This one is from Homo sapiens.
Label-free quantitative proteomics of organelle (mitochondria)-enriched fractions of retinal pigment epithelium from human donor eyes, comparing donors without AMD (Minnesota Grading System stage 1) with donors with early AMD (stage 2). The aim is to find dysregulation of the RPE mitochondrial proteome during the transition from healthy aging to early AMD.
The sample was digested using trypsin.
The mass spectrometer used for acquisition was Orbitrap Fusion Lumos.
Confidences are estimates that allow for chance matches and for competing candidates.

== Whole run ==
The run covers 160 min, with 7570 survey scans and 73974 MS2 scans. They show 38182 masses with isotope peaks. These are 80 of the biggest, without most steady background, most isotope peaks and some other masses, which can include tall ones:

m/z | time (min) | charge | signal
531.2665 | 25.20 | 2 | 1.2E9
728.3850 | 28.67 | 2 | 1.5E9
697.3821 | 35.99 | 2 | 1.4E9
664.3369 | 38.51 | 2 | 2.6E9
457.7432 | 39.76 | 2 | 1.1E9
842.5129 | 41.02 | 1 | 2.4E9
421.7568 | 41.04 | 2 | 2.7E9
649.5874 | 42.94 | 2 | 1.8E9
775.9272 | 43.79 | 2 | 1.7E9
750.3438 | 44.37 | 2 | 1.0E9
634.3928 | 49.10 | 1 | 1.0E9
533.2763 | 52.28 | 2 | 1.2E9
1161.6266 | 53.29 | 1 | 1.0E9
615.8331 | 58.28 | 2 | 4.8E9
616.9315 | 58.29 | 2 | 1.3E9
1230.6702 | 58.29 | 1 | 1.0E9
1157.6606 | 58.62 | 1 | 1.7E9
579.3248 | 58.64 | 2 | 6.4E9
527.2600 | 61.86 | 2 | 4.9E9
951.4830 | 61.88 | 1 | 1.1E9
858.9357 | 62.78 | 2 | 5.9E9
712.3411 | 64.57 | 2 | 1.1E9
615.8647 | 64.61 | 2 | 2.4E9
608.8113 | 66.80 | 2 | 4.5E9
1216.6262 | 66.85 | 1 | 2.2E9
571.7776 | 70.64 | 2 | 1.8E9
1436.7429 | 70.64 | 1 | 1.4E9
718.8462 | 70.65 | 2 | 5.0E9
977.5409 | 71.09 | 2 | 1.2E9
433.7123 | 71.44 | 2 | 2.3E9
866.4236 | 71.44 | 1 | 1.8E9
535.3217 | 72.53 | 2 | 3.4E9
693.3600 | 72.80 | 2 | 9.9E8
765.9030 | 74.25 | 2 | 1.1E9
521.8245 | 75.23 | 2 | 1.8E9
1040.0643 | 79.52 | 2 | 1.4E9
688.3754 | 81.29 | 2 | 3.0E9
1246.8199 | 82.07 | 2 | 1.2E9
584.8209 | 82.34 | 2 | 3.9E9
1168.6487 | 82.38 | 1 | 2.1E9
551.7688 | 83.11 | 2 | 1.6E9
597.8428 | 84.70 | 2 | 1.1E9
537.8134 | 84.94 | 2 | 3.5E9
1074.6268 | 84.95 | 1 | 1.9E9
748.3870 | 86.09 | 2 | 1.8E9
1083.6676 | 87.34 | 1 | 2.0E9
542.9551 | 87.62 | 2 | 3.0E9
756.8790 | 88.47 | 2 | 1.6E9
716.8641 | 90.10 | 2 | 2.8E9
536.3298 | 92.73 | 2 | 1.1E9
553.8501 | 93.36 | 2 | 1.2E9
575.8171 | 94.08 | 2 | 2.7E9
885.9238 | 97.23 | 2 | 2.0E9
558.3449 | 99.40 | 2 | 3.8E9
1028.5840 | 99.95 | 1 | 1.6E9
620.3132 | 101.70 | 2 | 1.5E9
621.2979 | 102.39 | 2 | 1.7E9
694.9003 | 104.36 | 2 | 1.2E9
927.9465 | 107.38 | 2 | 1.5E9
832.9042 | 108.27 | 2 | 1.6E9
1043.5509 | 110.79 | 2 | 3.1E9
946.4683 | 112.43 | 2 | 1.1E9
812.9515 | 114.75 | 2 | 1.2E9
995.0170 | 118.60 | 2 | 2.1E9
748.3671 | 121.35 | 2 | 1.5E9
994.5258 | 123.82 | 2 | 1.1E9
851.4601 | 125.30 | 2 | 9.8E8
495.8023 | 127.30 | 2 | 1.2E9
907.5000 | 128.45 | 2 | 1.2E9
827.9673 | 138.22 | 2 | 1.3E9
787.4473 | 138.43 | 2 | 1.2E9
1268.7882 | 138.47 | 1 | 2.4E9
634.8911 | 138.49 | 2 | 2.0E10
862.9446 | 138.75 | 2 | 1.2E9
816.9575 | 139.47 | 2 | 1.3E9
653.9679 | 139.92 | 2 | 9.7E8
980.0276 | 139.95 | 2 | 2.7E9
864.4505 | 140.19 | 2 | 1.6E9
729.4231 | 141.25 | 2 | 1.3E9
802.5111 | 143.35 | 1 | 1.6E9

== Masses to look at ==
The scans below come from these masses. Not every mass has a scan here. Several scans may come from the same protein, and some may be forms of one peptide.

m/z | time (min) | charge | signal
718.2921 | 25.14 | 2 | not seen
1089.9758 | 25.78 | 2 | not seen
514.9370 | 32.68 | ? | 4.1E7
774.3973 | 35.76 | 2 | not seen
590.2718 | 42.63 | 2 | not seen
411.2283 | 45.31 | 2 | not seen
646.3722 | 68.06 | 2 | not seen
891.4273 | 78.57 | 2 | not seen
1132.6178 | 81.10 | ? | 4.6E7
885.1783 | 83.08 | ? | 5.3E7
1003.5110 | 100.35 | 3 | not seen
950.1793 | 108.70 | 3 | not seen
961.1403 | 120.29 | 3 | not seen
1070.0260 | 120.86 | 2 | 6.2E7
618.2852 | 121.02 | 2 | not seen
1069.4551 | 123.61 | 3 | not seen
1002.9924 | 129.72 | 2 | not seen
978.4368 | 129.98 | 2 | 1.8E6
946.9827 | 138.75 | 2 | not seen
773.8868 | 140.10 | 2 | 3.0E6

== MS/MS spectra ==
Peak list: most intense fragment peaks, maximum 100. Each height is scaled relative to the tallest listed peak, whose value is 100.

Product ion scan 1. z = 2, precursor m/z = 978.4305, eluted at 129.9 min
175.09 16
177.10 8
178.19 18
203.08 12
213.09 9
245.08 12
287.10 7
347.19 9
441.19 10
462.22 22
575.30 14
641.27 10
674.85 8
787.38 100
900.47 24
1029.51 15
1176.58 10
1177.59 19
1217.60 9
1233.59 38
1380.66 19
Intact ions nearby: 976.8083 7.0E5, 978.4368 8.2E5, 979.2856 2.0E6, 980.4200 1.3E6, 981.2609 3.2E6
What it could be:
1. AMEDEFGFEIPDIDAEK | 99%
From: Acyl carrier protein, mitochondrial (NDUFAB1, O14561)
Explained peaks: a2 175.09; b2 203.08; int. PD 213.09; int. ED 245.08; y3 347.19; y4 462.22; y5 575.30; int. PDIDAE 641.27; y7 787.38; y8 900.47; y9 1029.51; y10 1176.58; y11 1233.59; y12 1380.66

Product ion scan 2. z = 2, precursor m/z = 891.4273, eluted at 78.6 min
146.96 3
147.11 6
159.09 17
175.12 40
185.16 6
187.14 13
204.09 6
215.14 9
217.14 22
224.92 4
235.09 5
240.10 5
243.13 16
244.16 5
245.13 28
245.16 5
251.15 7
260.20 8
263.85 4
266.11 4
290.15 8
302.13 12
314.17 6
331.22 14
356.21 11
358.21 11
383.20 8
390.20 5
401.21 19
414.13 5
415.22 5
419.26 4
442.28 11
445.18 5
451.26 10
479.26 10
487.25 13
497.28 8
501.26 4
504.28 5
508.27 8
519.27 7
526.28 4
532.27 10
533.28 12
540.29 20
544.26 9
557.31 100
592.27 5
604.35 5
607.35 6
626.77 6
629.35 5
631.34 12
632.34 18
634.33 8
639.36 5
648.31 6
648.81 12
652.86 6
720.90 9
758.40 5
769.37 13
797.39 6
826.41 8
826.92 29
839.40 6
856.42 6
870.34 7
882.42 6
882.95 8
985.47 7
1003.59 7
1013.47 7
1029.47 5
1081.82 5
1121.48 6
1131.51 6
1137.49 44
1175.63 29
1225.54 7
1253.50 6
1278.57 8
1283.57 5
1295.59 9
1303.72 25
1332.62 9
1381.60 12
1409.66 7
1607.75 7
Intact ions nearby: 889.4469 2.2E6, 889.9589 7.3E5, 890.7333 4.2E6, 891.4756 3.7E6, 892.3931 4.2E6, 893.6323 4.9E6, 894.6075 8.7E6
What it could be:
1. MLIEFYESPDPERR | 99%
From: 1-acyl-sn-glycerol-3-phosphate acyltransferase epsilon (AGPAT5, Q9NUQ2)
Explained peaks: y1 175.12; a2 217.14; b2 245.13; y2 331.22; int. LIE 356.21; b3 358.21; int. PER 383.20; int. IEF 390.20; b4 487.25; y4-NH3 540.29; y4 557.31; b5 634.33; y10^2 648.31; y12^2 769.37; b6 797.39; y7-NH3 839.40; y7 856.42; precursor-H2O^2 882.42; y8 985.47; b8 1013.47; y9-NH3 1131.51; b10 1225.54; y10-NH3 1278.57; y10 1295.59; b13 1607.75

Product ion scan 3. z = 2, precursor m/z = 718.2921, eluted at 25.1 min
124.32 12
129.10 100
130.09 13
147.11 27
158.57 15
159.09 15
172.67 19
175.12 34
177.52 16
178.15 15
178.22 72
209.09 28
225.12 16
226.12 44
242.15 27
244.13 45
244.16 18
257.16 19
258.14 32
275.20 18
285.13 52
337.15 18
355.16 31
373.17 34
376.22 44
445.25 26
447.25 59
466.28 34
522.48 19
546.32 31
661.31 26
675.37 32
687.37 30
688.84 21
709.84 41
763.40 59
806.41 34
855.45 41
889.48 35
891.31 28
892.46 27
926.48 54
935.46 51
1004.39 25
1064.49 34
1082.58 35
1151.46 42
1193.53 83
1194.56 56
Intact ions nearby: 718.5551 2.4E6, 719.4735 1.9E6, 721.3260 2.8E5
What it could be:
1. FHFEC[+57.0215]HNSSDR | 90%
From: Protein unc-13 homolog B (UNC13B, O14795) (or a close relative)
Explained peaks: y1 175.12; b2 285.13; y8 1004.39; y9 1151.46
Likely also present: DKEEEMEVATQK, charge 2, m/z 718.83; its peaks: y1 147.11; b2 244.13; b3 373.17; y3 376.22; y4 447.25; y5 546.32; y6 675.37; y7 806.41; y8 935.46; y9 1064.49; y10 1193.53

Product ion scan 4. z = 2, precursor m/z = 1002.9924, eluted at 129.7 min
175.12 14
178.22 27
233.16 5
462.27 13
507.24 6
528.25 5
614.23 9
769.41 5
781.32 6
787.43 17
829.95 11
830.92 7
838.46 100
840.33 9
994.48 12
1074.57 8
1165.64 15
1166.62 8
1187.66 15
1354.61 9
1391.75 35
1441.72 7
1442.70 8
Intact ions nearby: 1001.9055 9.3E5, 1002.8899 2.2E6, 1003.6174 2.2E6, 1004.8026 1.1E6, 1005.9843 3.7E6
What it could be:
1. C[+57.0215]ADQ[-17.0265]RPESSLLNLISYR | 30%
From: Tuberin (TSC2, P49815), if the peptide is right
Explained peaks: y1 175.12; b5 614.23; y14^2 829.95; b7 840.33; precursor-NH3^2 994.48; y10 1165.64; b12 1354.61; y12 1391.75

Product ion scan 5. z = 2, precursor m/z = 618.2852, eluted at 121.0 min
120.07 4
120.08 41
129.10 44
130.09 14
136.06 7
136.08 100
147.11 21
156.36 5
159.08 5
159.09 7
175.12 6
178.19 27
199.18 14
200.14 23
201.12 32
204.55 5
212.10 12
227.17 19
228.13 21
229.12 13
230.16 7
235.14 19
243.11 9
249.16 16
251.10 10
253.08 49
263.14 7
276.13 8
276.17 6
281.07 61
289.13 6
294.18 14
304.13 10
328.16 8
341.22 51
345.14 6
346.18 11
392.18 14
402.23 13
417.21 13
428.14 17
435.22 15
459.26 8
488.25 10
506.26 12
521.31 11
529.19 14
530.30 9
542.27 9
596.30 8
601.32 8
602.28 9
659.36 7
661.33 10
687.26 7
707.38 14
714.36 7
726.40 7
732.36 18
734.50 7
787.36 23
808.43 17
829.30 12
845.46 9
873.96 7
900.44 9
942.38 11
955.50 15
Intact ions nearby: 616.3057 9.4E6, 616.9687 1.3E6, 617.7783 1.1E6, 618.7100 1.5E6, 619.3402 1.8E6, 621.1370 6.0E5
What it could be:
1. C[+39.9949]HFTWNLFK | 75%
From: Interferon-induced protein with tetratricopeptide repeats 3 (IFIT3, O14879), if the peptide is right
Explained peaks: imm. F 120.08; y1-H2O 129.10; y1-NH3 130.09; y1 147.11; imm. W 159.09; a2 253.08; b2 281.07; y2 294.18; b3 428.14; y4 521.31; b4 529.19; y5 707.38; y6 808.43; b6 829.30; b7 942.38; y7 955.50

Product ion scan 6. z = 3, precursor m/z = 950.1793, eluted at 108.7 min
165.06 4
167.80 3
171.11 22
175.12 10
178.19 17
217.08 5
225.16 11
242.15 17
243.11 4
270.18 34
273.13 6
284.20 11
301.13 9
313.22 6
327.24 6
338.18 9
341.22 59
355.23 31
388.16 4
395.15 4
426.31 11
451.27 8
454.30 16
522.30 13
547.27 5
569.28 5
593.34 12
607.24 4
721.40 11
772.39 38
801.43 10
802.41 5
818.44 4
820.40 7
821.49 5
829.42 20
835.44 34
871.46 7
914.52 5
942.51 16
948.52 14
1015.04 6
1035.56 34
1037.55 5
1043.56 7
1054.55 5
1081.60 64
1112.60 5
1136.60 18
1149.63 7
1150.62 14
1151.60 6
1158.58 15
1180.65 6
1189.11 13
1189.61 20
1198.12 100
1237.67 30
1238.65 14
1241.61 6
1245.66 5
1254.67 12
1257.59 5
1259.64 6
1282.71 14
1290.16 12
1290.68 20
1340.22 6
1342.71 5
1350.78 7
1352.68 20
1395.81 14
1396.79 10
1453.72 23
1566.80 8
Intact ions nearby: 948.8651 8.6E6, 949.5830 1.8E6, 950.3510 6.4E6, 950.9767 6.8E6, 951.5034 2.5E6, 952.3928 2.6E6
What it could be:
1. VAVAIPNRPPD[-18.0106]AVLTDTTSLNQAALYR | 85%
From: Peroxisomal multifunctional enzyme type 2 (HSD17B4, P51659)
Explained peaks: b2 171.11; y1 175.12; int. TD 217.08; int. AVA 242.15; int. NQ 243.11; b3 270.18; int. VAI 284.20; a4 313.22; y2 338.18; b4 341.22; int. AVAI 355.23; a5 426.31; y3 451.27; b5 454.30; y4 522.30; y5 593.34; y6 721.40; b8 821.49; y7 835.44; b19-NH3^2 942.51; y8 948.52; y9 1035.56; b11 1112.60; y10 1136.60; y22-H2O^2 1189.11; y22-NH3^2 1189.61; y22^2 1198.12; y11 1237.67; y23-H2O^2 1245.66; y23^2 1254.67; b13 1282.71; y24^2 1290.16; y12 1352.68; b14 1395.81; y13 1453.72; y14 1566.80

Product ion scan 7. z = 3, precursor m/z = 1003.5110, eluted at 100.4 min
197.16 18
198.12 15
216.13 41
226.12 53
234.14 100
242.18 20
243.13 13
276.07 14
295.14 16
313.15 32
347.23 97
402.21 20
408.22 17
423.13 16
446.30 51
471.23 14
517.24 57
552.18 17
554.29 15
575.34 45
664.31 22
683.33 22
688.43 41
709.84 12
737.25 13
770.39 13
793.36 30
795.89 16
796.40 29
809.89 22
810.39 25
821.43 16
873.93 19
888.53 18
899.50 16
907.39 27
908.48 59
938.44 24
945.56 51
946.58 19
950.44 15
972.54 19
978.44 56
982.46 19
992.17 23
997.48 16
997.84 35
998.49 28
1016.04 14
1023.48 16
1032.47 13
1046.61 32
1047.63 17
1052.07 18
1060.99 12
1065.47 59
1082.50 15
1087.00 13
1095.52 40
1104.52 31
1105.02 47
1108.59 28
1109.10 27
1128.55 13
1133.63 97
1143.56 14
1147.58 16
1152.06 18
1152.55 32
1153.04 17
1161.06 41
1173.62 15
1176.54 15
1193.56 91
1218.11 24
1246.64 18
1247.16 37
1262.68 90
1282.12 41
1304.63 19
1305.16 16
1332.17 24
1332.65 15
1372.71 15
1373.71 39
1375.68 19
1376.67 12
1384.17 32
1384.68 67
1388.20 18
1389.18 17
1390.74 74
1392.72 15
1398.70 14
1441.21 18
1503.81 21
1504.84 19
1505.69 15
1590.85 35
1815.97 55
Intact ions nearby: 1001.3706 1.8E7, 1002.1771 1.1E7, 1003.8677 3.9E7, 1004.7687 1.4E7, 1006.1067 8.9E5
What it could be:
1. KIC[+57.0215]DFENASKPQSIQESTGSIIEVLSK | 99%
From: Peroxisomal multifunctional enzyme type 2 (HSD17B4, P51659)
Explained peaks: int. PQ-CO 198.12; y2-H2O 216.13; int. PQ 226.12; y2 234.14; b2 242.18; int. IE 243.13; int. C[+57.0215]D 276.07; int. PQS-H2O 295.14; int. PQS 313.15; y3 347.23; b3 402.21; int. C[+57.0215]DF 423.13; y4 446.30; b4 517.24; int. C[+57.0215]DFE 552.18; int. PQSIQ 554.29; y5 575.34; b5 664.31; int. PQSIQE 683.33; y6 688.43; b12^2 709.84; b6 793.36; b14^2 809.89; b14^2 13C 810.39; b15^2 873.93; y8 888.53; y17-H2O^2 899.50; b7 907.39; y17^2 908.48; b16^2 938.44; y9 945.56; a8 950.44; y18^2 972.54; b8 978.44; precursor-NH3^3 997.84; y19^2 1016.04; b18-H2O^2 1023.48; b18^2 1032.47; y10 1046.61; b19^2 1060.99; b9 1065.47; b20-H2O^2 1095.52; b20^2 1104.52; b20^2 13C 1105.02; y21^2 1108.59; y11 1133.63; b21-H2O^2 1152.06; b21-NH3^2 1152.55; b21^2 1161.06; b10-NH3 1176.54; b10 1193.56; y23^2 1246.64; y12 1262.68; b23^2 1282.12; y13-H2O 1372.71; y13-NH3 1373.71; y25-NH3^2 1375.68; y25^2 1384.17; y25^2 13C 1384.68; b25^2 1388.20; y13 1390.74; y14 1503.81; b13 1505.69; y15 1590.85; y17 1815.97

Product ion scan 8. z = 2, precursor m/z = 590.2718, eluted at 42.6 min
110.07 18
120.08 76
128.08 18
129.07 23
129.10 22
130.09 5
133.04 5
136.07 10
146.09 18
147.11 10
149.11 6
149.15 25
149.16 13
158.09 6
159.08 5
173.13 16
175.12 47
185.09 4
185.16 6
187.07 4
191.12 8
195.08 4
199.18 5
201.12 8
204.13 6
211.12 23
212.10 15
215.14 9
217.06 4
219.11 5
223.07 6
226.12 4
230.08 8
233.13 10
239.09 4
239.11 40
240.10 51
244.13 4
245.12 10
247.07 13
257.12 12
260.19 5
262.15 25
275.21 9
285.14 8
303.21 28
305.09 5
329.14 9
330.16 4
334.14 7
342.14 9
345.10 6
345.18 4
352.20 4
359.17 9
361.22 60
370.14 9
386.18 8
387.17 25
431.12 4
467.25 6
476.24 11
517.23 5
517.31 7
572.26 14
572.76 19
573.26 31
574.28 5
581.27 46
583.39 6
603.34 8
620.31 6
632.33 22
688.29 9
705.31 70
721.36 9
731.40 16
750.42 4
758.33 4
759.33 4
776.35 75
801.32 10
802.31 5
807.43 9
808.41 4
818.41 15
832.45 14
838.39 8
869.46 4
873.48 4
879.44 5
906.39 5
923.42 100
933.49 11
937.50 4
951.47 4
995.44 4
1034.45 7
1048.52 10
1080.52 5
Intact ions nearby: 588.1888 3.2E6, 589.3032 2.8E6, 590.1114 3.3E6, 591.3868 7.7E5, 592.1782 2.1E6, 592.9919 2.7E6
What it could be:
1. QQFADNDVSR | 99%
From: Peroxisomal multifunctional enzyme type 2 (HSD17B4, P51659)
Explained peaks: imm. F 120.08; y1-NH3 158.09; int. AD-CO 159.08; y1 175.12; int. AD 187.07; int. FA-CO 191.12; int. FA 219.11; int. DN 230.08; b2-H2O 239.11; b2-NH3 240.10; y2-NH3 245.12; b2 257.12; y2 262.15; int. NDV 329.14; int. FAD 334.14; int. DND 345.10; y3 361.22; b3-H2O 386.18; b3-NH3 387.17; y4 476.24; y9-H2O^2 517.23; y5-NH3 573.26; precursor-H2O^2 581.27; y6-NH3 688.29; y6 705.31; y7-NH3 759.33; y7 776.35; b7-H2O 801.32; y8-NH3 906.39; y8 923.42; y9-NH3 1034.45

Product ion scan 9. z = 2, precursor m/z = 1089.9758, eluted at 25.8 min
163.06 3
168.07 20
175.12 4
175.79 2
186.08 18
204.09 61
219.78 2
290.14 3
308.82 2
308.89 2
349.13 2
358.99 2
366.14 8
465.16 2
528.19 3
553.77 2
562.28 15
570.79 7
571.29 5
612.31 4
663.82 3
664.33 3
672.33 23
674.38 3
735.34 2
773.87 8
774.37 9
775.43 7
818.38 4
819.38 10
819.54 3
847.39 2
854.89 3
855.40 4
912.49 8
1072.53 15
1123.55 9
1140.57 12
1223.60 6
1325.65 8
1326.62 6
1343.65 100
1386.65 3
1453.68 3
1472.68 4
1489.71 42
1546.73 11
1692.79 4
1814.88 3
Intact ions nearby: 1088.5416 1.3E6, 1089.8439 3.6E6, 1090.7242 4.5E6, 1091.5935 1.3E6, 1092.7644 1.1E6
What it could be:
1. NN[+1038.3751]HTASILDR | 90%
From: CD63 antigen (CD63, P08962)
Explained peaks: HexNAc-2H2O oxonium 168.07; y1 175.12; HexNAc-H2O oxonium 186.08; HexNAc oxonium 204.09; y2 290.14; b3-NH3 349.13; HexHexNAc oxonium 366.14; Hex2HexNAc oxonium 528.19; Y0^2 570.79; Y1^2 672.33; y6 674.38; Y2^2 773.87; Y2^2 13C 774.37; y7 775.43; Y3^2 854.89; Y3^2 13C 855.40; y8 912.49; Y0 1140.57; Y1 1343.65; Y1+Fuc 1489.71; Y2 1546.73; Y2+Fuc 1692.79

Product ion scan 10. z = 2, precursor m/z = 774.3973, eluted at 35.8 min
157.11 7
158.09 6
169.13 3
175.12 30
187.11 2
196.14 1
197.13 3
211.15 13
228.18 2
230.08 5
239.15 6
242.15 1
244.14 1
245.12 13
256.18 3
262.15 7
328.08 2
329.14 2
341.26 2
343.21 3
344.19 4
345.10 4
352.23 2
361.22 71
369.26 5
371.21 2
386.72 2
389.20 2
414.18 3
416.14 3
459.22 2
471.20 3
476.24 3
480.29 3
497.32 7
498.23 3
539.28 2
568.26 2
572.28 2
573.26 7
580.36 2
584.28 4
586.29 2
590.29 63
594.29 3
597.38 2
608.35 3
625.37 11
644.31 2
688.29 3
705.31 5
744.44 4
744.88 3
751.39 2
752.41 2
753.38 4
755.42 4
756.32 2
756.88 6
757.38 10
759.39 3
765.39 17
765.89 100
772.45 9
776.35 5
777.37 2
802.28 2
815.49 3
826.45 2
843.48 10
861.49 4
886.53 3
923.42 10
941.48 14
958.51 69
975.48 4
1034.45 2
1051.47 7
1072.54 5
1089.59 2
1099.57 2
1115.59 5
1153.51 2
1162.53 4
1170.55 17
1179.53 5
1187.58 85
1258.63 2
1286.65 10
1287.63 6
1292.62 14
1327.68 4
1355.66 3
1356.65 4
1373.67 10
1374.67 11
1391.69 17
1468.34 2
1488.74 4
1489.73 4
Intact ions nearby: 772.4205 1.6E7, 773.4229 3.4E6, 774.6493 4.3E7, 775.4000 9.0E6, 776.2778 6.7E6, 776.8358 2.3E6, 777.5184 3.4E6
Against scan 8, this peptide measures about 368.25 Da heavier. The peaks in common include scan 8's y1, y2, y3, y4, y6, y7 and y8. Shifted by that mass: that scan's b2 to 625.37 (b5 here).
What it could be:
1. RVLQQFADNDVSR | 99%
From: Peroxisomal multifunctional enzyme type 2 (HSD17B4, P51659)
Explained peaks: y1-H2O 157.11; y1-NH3 158.09; y1 175.12; int. VS 187.11; a2 228.18; int. DN 230.08; b2-NH3 239.15; int. LQ 242.15; y2-H2O 244.14; y2-NH3 245.12; b2 256.18; y2 262.15; int. NDV 329.14; a3 341.26; y3-H2O 343.21; y3-NH3 344.19; int. DND 345.10; b3-NH3 352.23; y3 361.22; b3 369.26; b6^2 386.72; int. ADND 416.14; y4-NH3 459.22; y4 476.24; b4-NH3 480.29; b4 497.32; y5-H2O 572.28; y5-NH3 573.26; y5 590.29; b10^2 594.29; b5-NH3 608.35; b5 625.37; y6-NH3 688.29; y6 705.31; b6-NH3 755.42; precursor-H2O^2 765.39; precursor-NH3^2 765.89; b6 772.45; y7 776.35; a7 815.49; b7-NH3 826.45; b7 843.48; y8 923.42; b8-NH3 941.48; b8 958.51; y9-NH3 1034.45; y9 1051.47; b9 1072.54; b10-NH3 1170.55; y10 1179.53; b10 1187.58; b11 1286.65; y11 1292.62; b12-H2O 1355.66; b12-NH3 1356.65; b12 1373.67; y12-NH3 1374.67; y12 1391.69

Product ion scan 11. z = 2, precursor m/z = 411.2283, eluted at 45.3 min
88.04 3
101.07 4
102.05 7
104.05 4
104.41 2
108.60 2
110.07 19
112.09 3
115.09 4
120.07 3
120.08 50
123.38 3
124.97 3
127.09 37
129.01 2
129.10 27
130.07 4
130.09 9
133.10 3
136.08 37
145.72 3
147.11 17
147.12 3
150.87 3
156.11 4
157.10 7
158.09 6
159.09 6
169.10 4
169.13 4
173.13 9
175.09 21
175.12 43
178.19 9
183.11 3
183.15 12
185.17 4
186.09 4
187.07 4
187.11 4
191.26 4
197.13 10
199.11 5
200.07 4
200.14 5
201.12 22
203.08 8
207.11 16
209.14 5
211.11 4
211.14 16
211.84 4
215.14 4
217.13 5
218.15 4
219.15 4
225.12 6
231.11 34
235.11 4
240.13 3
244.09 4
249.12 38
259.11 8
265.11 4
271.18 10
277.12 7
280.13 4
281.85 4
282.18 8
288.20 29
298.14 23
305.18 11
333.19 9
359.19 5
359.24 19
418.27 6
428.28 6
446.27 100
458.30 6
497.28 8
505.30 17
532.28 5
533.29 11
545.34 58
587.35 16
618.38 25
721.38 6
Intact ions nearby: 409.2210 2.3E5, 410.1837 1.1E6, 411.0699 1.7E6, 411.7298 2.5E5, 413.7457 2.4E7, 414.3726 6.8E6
What it could be:
1. EFVSALR | 99%
From: Brefeldin A-inhibited guanine nucleotide-exchange protein 2 (ARFGEF2, Q9Y6D5)
Explained peaks: a1 102.05; imm. R-NH3 112.09; imm. F 120.08; y1-NH3 158.09; y1 175.12; a2 249.12; b2-H2O 259.11; y2-NH3 271.18; b2 277.12; y2 288.20; y3 359.24; y4 446.27; y5 545.34

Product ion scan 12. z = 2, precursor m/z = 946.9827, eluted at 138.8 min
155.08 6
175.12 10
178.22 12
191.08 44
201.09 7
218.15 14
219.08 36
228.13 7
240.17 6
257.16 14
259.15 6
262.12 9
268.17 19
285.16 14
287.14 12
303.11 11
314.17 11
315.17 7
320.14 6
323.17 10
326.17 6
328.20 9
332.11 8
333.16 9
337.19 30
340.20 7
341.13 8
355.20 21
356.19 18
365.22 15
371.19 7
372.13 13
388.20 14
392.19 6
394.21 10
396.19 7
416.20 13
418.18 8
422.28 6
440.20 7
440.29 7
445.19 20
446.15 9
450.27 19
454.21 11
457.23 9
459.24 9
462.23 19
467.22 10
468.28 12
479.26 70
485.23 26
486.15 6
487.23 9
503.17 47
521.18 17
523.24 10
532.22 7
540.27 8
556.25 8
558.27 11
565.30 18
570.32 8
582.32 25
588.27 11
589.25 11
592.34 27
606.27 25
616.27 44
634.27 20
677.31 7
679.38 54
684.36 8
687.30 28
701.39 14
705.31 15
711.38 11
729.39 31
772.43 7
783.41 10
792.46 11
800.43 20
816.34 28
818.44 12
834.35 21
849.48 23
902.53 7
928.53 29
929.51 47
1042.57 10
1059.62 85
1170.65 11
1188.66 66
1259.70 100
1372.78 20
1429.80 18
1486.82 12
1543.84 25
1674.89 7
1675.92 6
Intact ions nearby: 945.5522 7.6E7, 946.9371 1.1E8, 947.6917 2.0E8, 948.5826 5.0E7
What it could be:
1. SMMGGGLAEIPGLSINFAK | 99%
From: Peroxisomal multifunctional enzyme type 2 (HSD17B4, P51659)
Explained peaks: int. PG 155.08; a2 191.08; int. AE 201.09; y2 218.15; b2 219.08; int. IN 228.13; int. NF 262.12; int. IPG 268.17; int. GGGL 285.16; int. MGGG 303.11; int. LAE 314.17; int. SIN 315.17; b3-H2O 332.11; int. NFA 333.16; int. PGLS 355.20; y3 365.22; int. GLAE 371.19; b5-H2O 446.15; y4-NH3 462.23; int. PGLSI 468.28; y4 479.26; b6-H2O 503.17; b6 521.18; int. PGLSIN 582.32; y5 592.34; a7 606.27; b7 634.27; a8 677.31; y6 679.38; b8-H2O 687.30; b8 705.31; y16^2 772.43; y7 792.46; b9-H2O 816.34; b9 834.35; y8 849.48; y9-H2O 928.53; y9-NH3 929.51; y10 1059.62; y11-H2O 1170.65; y11 1188.66; y12 1259.70; y13 1372.78; y14 1429.80; y15 1486.82; y16 1543.84; y17 1674.89

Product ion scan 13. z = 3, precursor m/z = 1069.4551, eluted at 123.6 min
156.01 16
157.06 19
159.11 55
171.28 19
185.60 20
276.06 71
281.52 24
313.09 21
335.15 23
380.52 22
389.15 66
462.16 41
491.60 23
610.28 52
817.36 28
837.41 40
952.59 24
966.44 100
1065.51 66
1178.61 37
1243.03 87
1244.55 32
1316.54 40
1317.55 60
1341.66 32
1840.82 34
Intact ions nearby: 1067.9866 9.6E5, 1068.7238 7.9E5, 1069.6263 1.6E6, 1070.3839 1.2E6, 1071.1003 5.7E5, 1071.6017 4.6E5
What it could be:
1. SVC[+57.0215]DLFPSYC[+57.0215]HN[-17.0265]GGQC[+57.0215]YLVENIGAFC[+57.0215]R | 25%
2. SVC[+57.0215]DLFPSYC[+57.0215]HNGGQ[-17.0265]C[+57.0215]YLVENIGAFC[+57.0215]R | 15%
From: Chondroitin sulfate proteoglycan 5 (CSPG5, O95196), if the peptide is right
Explained peaks for the leading candidate: a2 159.11; int. C[+57.0215]D 276.06; y2 335.15; int. C[+57.0215]DL 389.15; b4 462.16; y5 610.28; y7 837.41; y8 966.44; y9 1065.51; y10 1178.61; y21^2 1243.03; y22^2 1316.54; y11 1341.66; y16 1840.82

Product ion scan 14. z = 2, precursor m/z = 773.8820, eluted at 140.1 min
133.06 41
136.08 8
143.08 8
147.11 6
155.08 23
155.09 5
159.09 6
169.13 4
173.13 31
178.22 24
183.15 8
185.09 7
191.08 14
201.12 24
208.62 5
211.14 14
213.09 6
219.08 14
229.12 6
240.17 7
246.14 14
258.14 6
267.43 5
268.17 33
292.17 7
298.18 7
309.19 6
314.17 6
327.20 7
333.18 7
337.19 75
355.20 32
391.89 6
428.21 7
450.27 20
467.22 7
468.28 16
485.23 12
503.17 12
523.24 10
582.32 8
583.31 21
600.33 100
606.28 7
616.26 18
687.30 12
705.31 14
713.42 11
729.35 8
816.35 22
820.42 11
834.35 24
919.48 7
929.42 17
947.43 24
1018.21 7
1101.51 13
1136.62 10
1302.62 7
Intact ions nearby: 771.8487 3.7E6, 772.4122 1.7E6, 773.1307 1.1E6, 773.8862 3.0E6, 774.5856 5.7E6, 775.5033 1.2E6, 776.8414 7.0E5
Against scan 12, this peptide measures about 346.20 Da lighter. The peaks in common include that scan's b2, b8 and b9. Shifted by that mass: scan 12's y4 to 133.06 (y1 here), y5 to 246.14 (y2 here), y6 to 333.18 (y3 here), y10 to 713.42 (y7 here).
What it could be:
1. SMMGGGLAEIPGLSIN | 99%
From: Peroxisomal multifunctional enzyme type 2 (HSD17B4, P51659)
Explained peaks: y1 133.06; int. PG 155.08; int. LS-CO 173.13; int. IP-CO 183.15; a2 191.08; int. LS 201.12; int. IP 211.14; b2 219.08; y2-NH3 229.12; y2 246.14; int. GLS 258.14; int. IPG 268.17; int. LAE 314.17; y3 333.18; int. PGLS 355.20; int. PGLSI 468.28; b6-H2O 503.17; y6-H2O 582.32; y6-NH3 583.31; y6 600.33; b7-H2O 616.26; b8-H2O 687.30; b8 705.31; y7 713.42; b9-H2O 816.35; b9 834.35; b10-H2O 929.42; b10 947.43; b12 1101.51

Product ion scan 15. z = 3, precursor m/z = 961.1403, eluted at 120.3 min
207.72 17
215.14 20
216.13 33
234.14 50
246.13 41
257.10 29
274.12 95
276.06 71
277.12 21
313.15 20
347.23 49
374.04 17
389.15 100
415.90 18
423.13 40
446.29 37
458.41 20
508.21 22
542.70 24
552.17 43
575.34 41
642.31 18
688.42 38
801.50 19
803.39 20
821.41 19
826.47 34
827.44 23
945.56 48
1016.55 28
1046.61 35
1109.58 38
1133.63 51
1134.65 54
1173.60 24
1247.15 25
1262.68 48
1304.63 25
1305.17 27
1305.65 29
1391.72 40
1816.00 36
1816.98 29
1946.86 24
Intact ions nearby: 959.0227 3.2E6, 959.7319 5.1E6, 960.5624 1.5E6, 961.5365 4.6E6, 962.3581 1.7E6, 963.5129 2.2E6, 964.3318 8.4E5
Relative to scan 7, the neutral mass is about 127.11 Da lighter. Shared peaks include that scan's y3, y4, y5, y6, y9, y10, y11 and y12.
What it could be:
1. IC[+57.0215]DFENASKPQSIQ[+0.9840]ESTGSIIEVLSK | 95%
From: Peroxisomal multifunctional enzyme type 2 (HSD17B4, P51659)
Explained peaks: y4-NH3^2 215.14; y2-H2O 216.13; y2 234.14; a2 246.13; b2 274.12; int. C[+57.0215]D 276.06; int. FE 277.12; int. PQS 313.15; y3 347.23; b3 389.15; int. C[+57.0215]DF 423.13; y4 446.29; int. C[+57.0215]DFE 552.17; y5 575.34; y6 688.42; y7 801.50; y9 945.56; y19^2 1016.55; y10 1046.61; y11 1133.63; y11 13C 1134.65; y22^2 1173.60; y23^2 1247.15; y12 1262.68; y24^2 1304.63; y13 1391.72; y17 1816.98

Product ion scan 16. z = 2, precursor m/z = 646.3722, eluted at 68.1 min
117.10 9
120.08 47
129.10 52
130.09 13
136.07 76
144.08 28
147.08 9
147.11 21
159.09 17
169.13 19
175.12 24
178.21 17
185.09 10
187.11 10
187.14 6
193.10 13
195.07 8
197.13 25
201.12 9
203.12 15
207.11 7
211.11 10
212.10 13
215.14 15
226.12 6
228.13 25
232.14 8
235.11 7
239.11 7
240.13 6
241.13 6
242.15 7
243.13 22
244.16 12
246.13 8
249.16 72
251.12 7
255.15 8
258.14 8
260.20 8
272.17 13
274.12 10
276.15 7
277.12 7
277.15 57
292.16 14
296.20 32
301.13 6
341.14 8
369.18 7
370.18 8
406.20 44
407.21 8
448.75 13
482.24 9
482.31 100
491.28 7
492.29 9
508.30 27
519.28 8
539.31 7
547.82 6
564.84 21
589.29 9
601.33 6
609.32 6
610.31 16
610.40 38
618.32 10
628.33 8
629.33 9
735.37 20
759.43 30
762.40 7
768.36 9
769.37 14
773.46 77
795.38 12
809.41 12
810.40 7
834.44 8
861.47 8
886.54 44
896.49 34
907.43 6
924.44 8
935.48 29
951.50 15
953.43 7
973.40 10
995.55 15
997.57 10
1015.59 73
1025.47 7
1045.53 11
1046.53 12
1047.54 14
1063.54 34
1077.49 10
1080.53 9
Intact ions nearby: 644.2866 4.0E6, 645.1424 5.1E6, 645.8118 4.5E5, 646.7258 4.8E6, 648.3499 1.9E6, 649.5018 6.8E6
What it could be:
1. YLELYKPLPR | 99%
From: Peroxisomal multifunctional enzyme type 2 (HSD17B4, P51659)
Explained peaks: imm. Y 136.07; y1 175.12; a2 249.16; y2-NH3 255.15; y2 272.17; b2 277.15; b3 406.20; y4 482.31; a4 491.28; y8^2 508.30; b4 519.28; y9^2 564.84; y5 610.40; y6 773.46; y7 886.54; y8-H2O 997.57; y8 1015.59

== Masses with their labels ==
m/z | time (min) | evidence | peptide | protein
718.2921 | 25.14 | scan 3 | FHFEC[+57.0215]HNSSDR | UNC13B (or a close relative)
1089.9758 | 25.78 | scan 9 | NN[+1038.3751]HTASILDR | CD63
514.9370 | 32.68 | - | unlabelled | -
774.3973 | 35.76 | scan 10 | RVLQQFADNDVSR | HSD17B4
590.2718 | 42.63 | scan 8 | QQFADNDVSR | HSD17B4
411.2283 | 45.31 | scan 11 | EFVSALR | ARFGEF2
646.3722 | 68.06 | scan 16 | YLELYKPLPR | HSD17B4
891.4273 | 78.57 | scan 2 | MLIEFYESPDPERR | AGPAT5
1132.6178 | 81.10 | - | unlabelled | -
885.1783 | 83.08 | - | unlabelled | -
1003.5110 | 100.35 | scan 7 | KIC[+57.0215]DFENASKPQSIQESTGSIIEVLSK | HSD17B4
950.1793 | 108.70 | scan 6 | VAVAIPNRPPD[-18.0106]AVLTDTTSLNQAALYR | HSD17B4
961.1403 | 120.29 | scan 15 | IC[+57.0215]DFENASKPQSIQ[+0.9840]ESTGSIIEVLSK | HSD17B4
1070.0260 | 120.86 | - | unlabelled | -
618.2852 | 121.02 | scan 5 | C[+39.9949]HFTWNLFK (uncertain) | IFIT3, if the peptide is right
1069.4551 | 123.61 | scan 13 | SVC[+57.0215]DLFPSYC[+57.0215]HN[-17.0265]GGQC[+57.0215]YLVENIGAFC[+57.0215]R (only a guess) | CSPG5, if the peptide is right
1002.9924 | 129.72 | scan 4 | C[+57.0215]ADQ[-17.0265]RPESSLLNLISYR (only a guess) | TSC2, if the peptide is right
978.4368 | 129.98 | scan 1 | AMEDEFGFEIPDIDAEK | NDUFAB1
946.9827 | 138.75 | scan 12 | SMMGGGLAEIPGLSINFAK | HSD17B4
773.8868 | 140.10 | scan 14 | SMMGGGLAEIPGLSIN | HSD17B4

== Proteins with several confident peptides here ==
- Scans 6, 7, 8, 10, 12, 14, 15 and 16: 8 peptides of Peroxisomal multifunctional enzyme type 2 (HSD17B4, P51659). These scans cover residues 275-301, 385-403, 410-419, 480-506 and 543-555 of its 736 residues.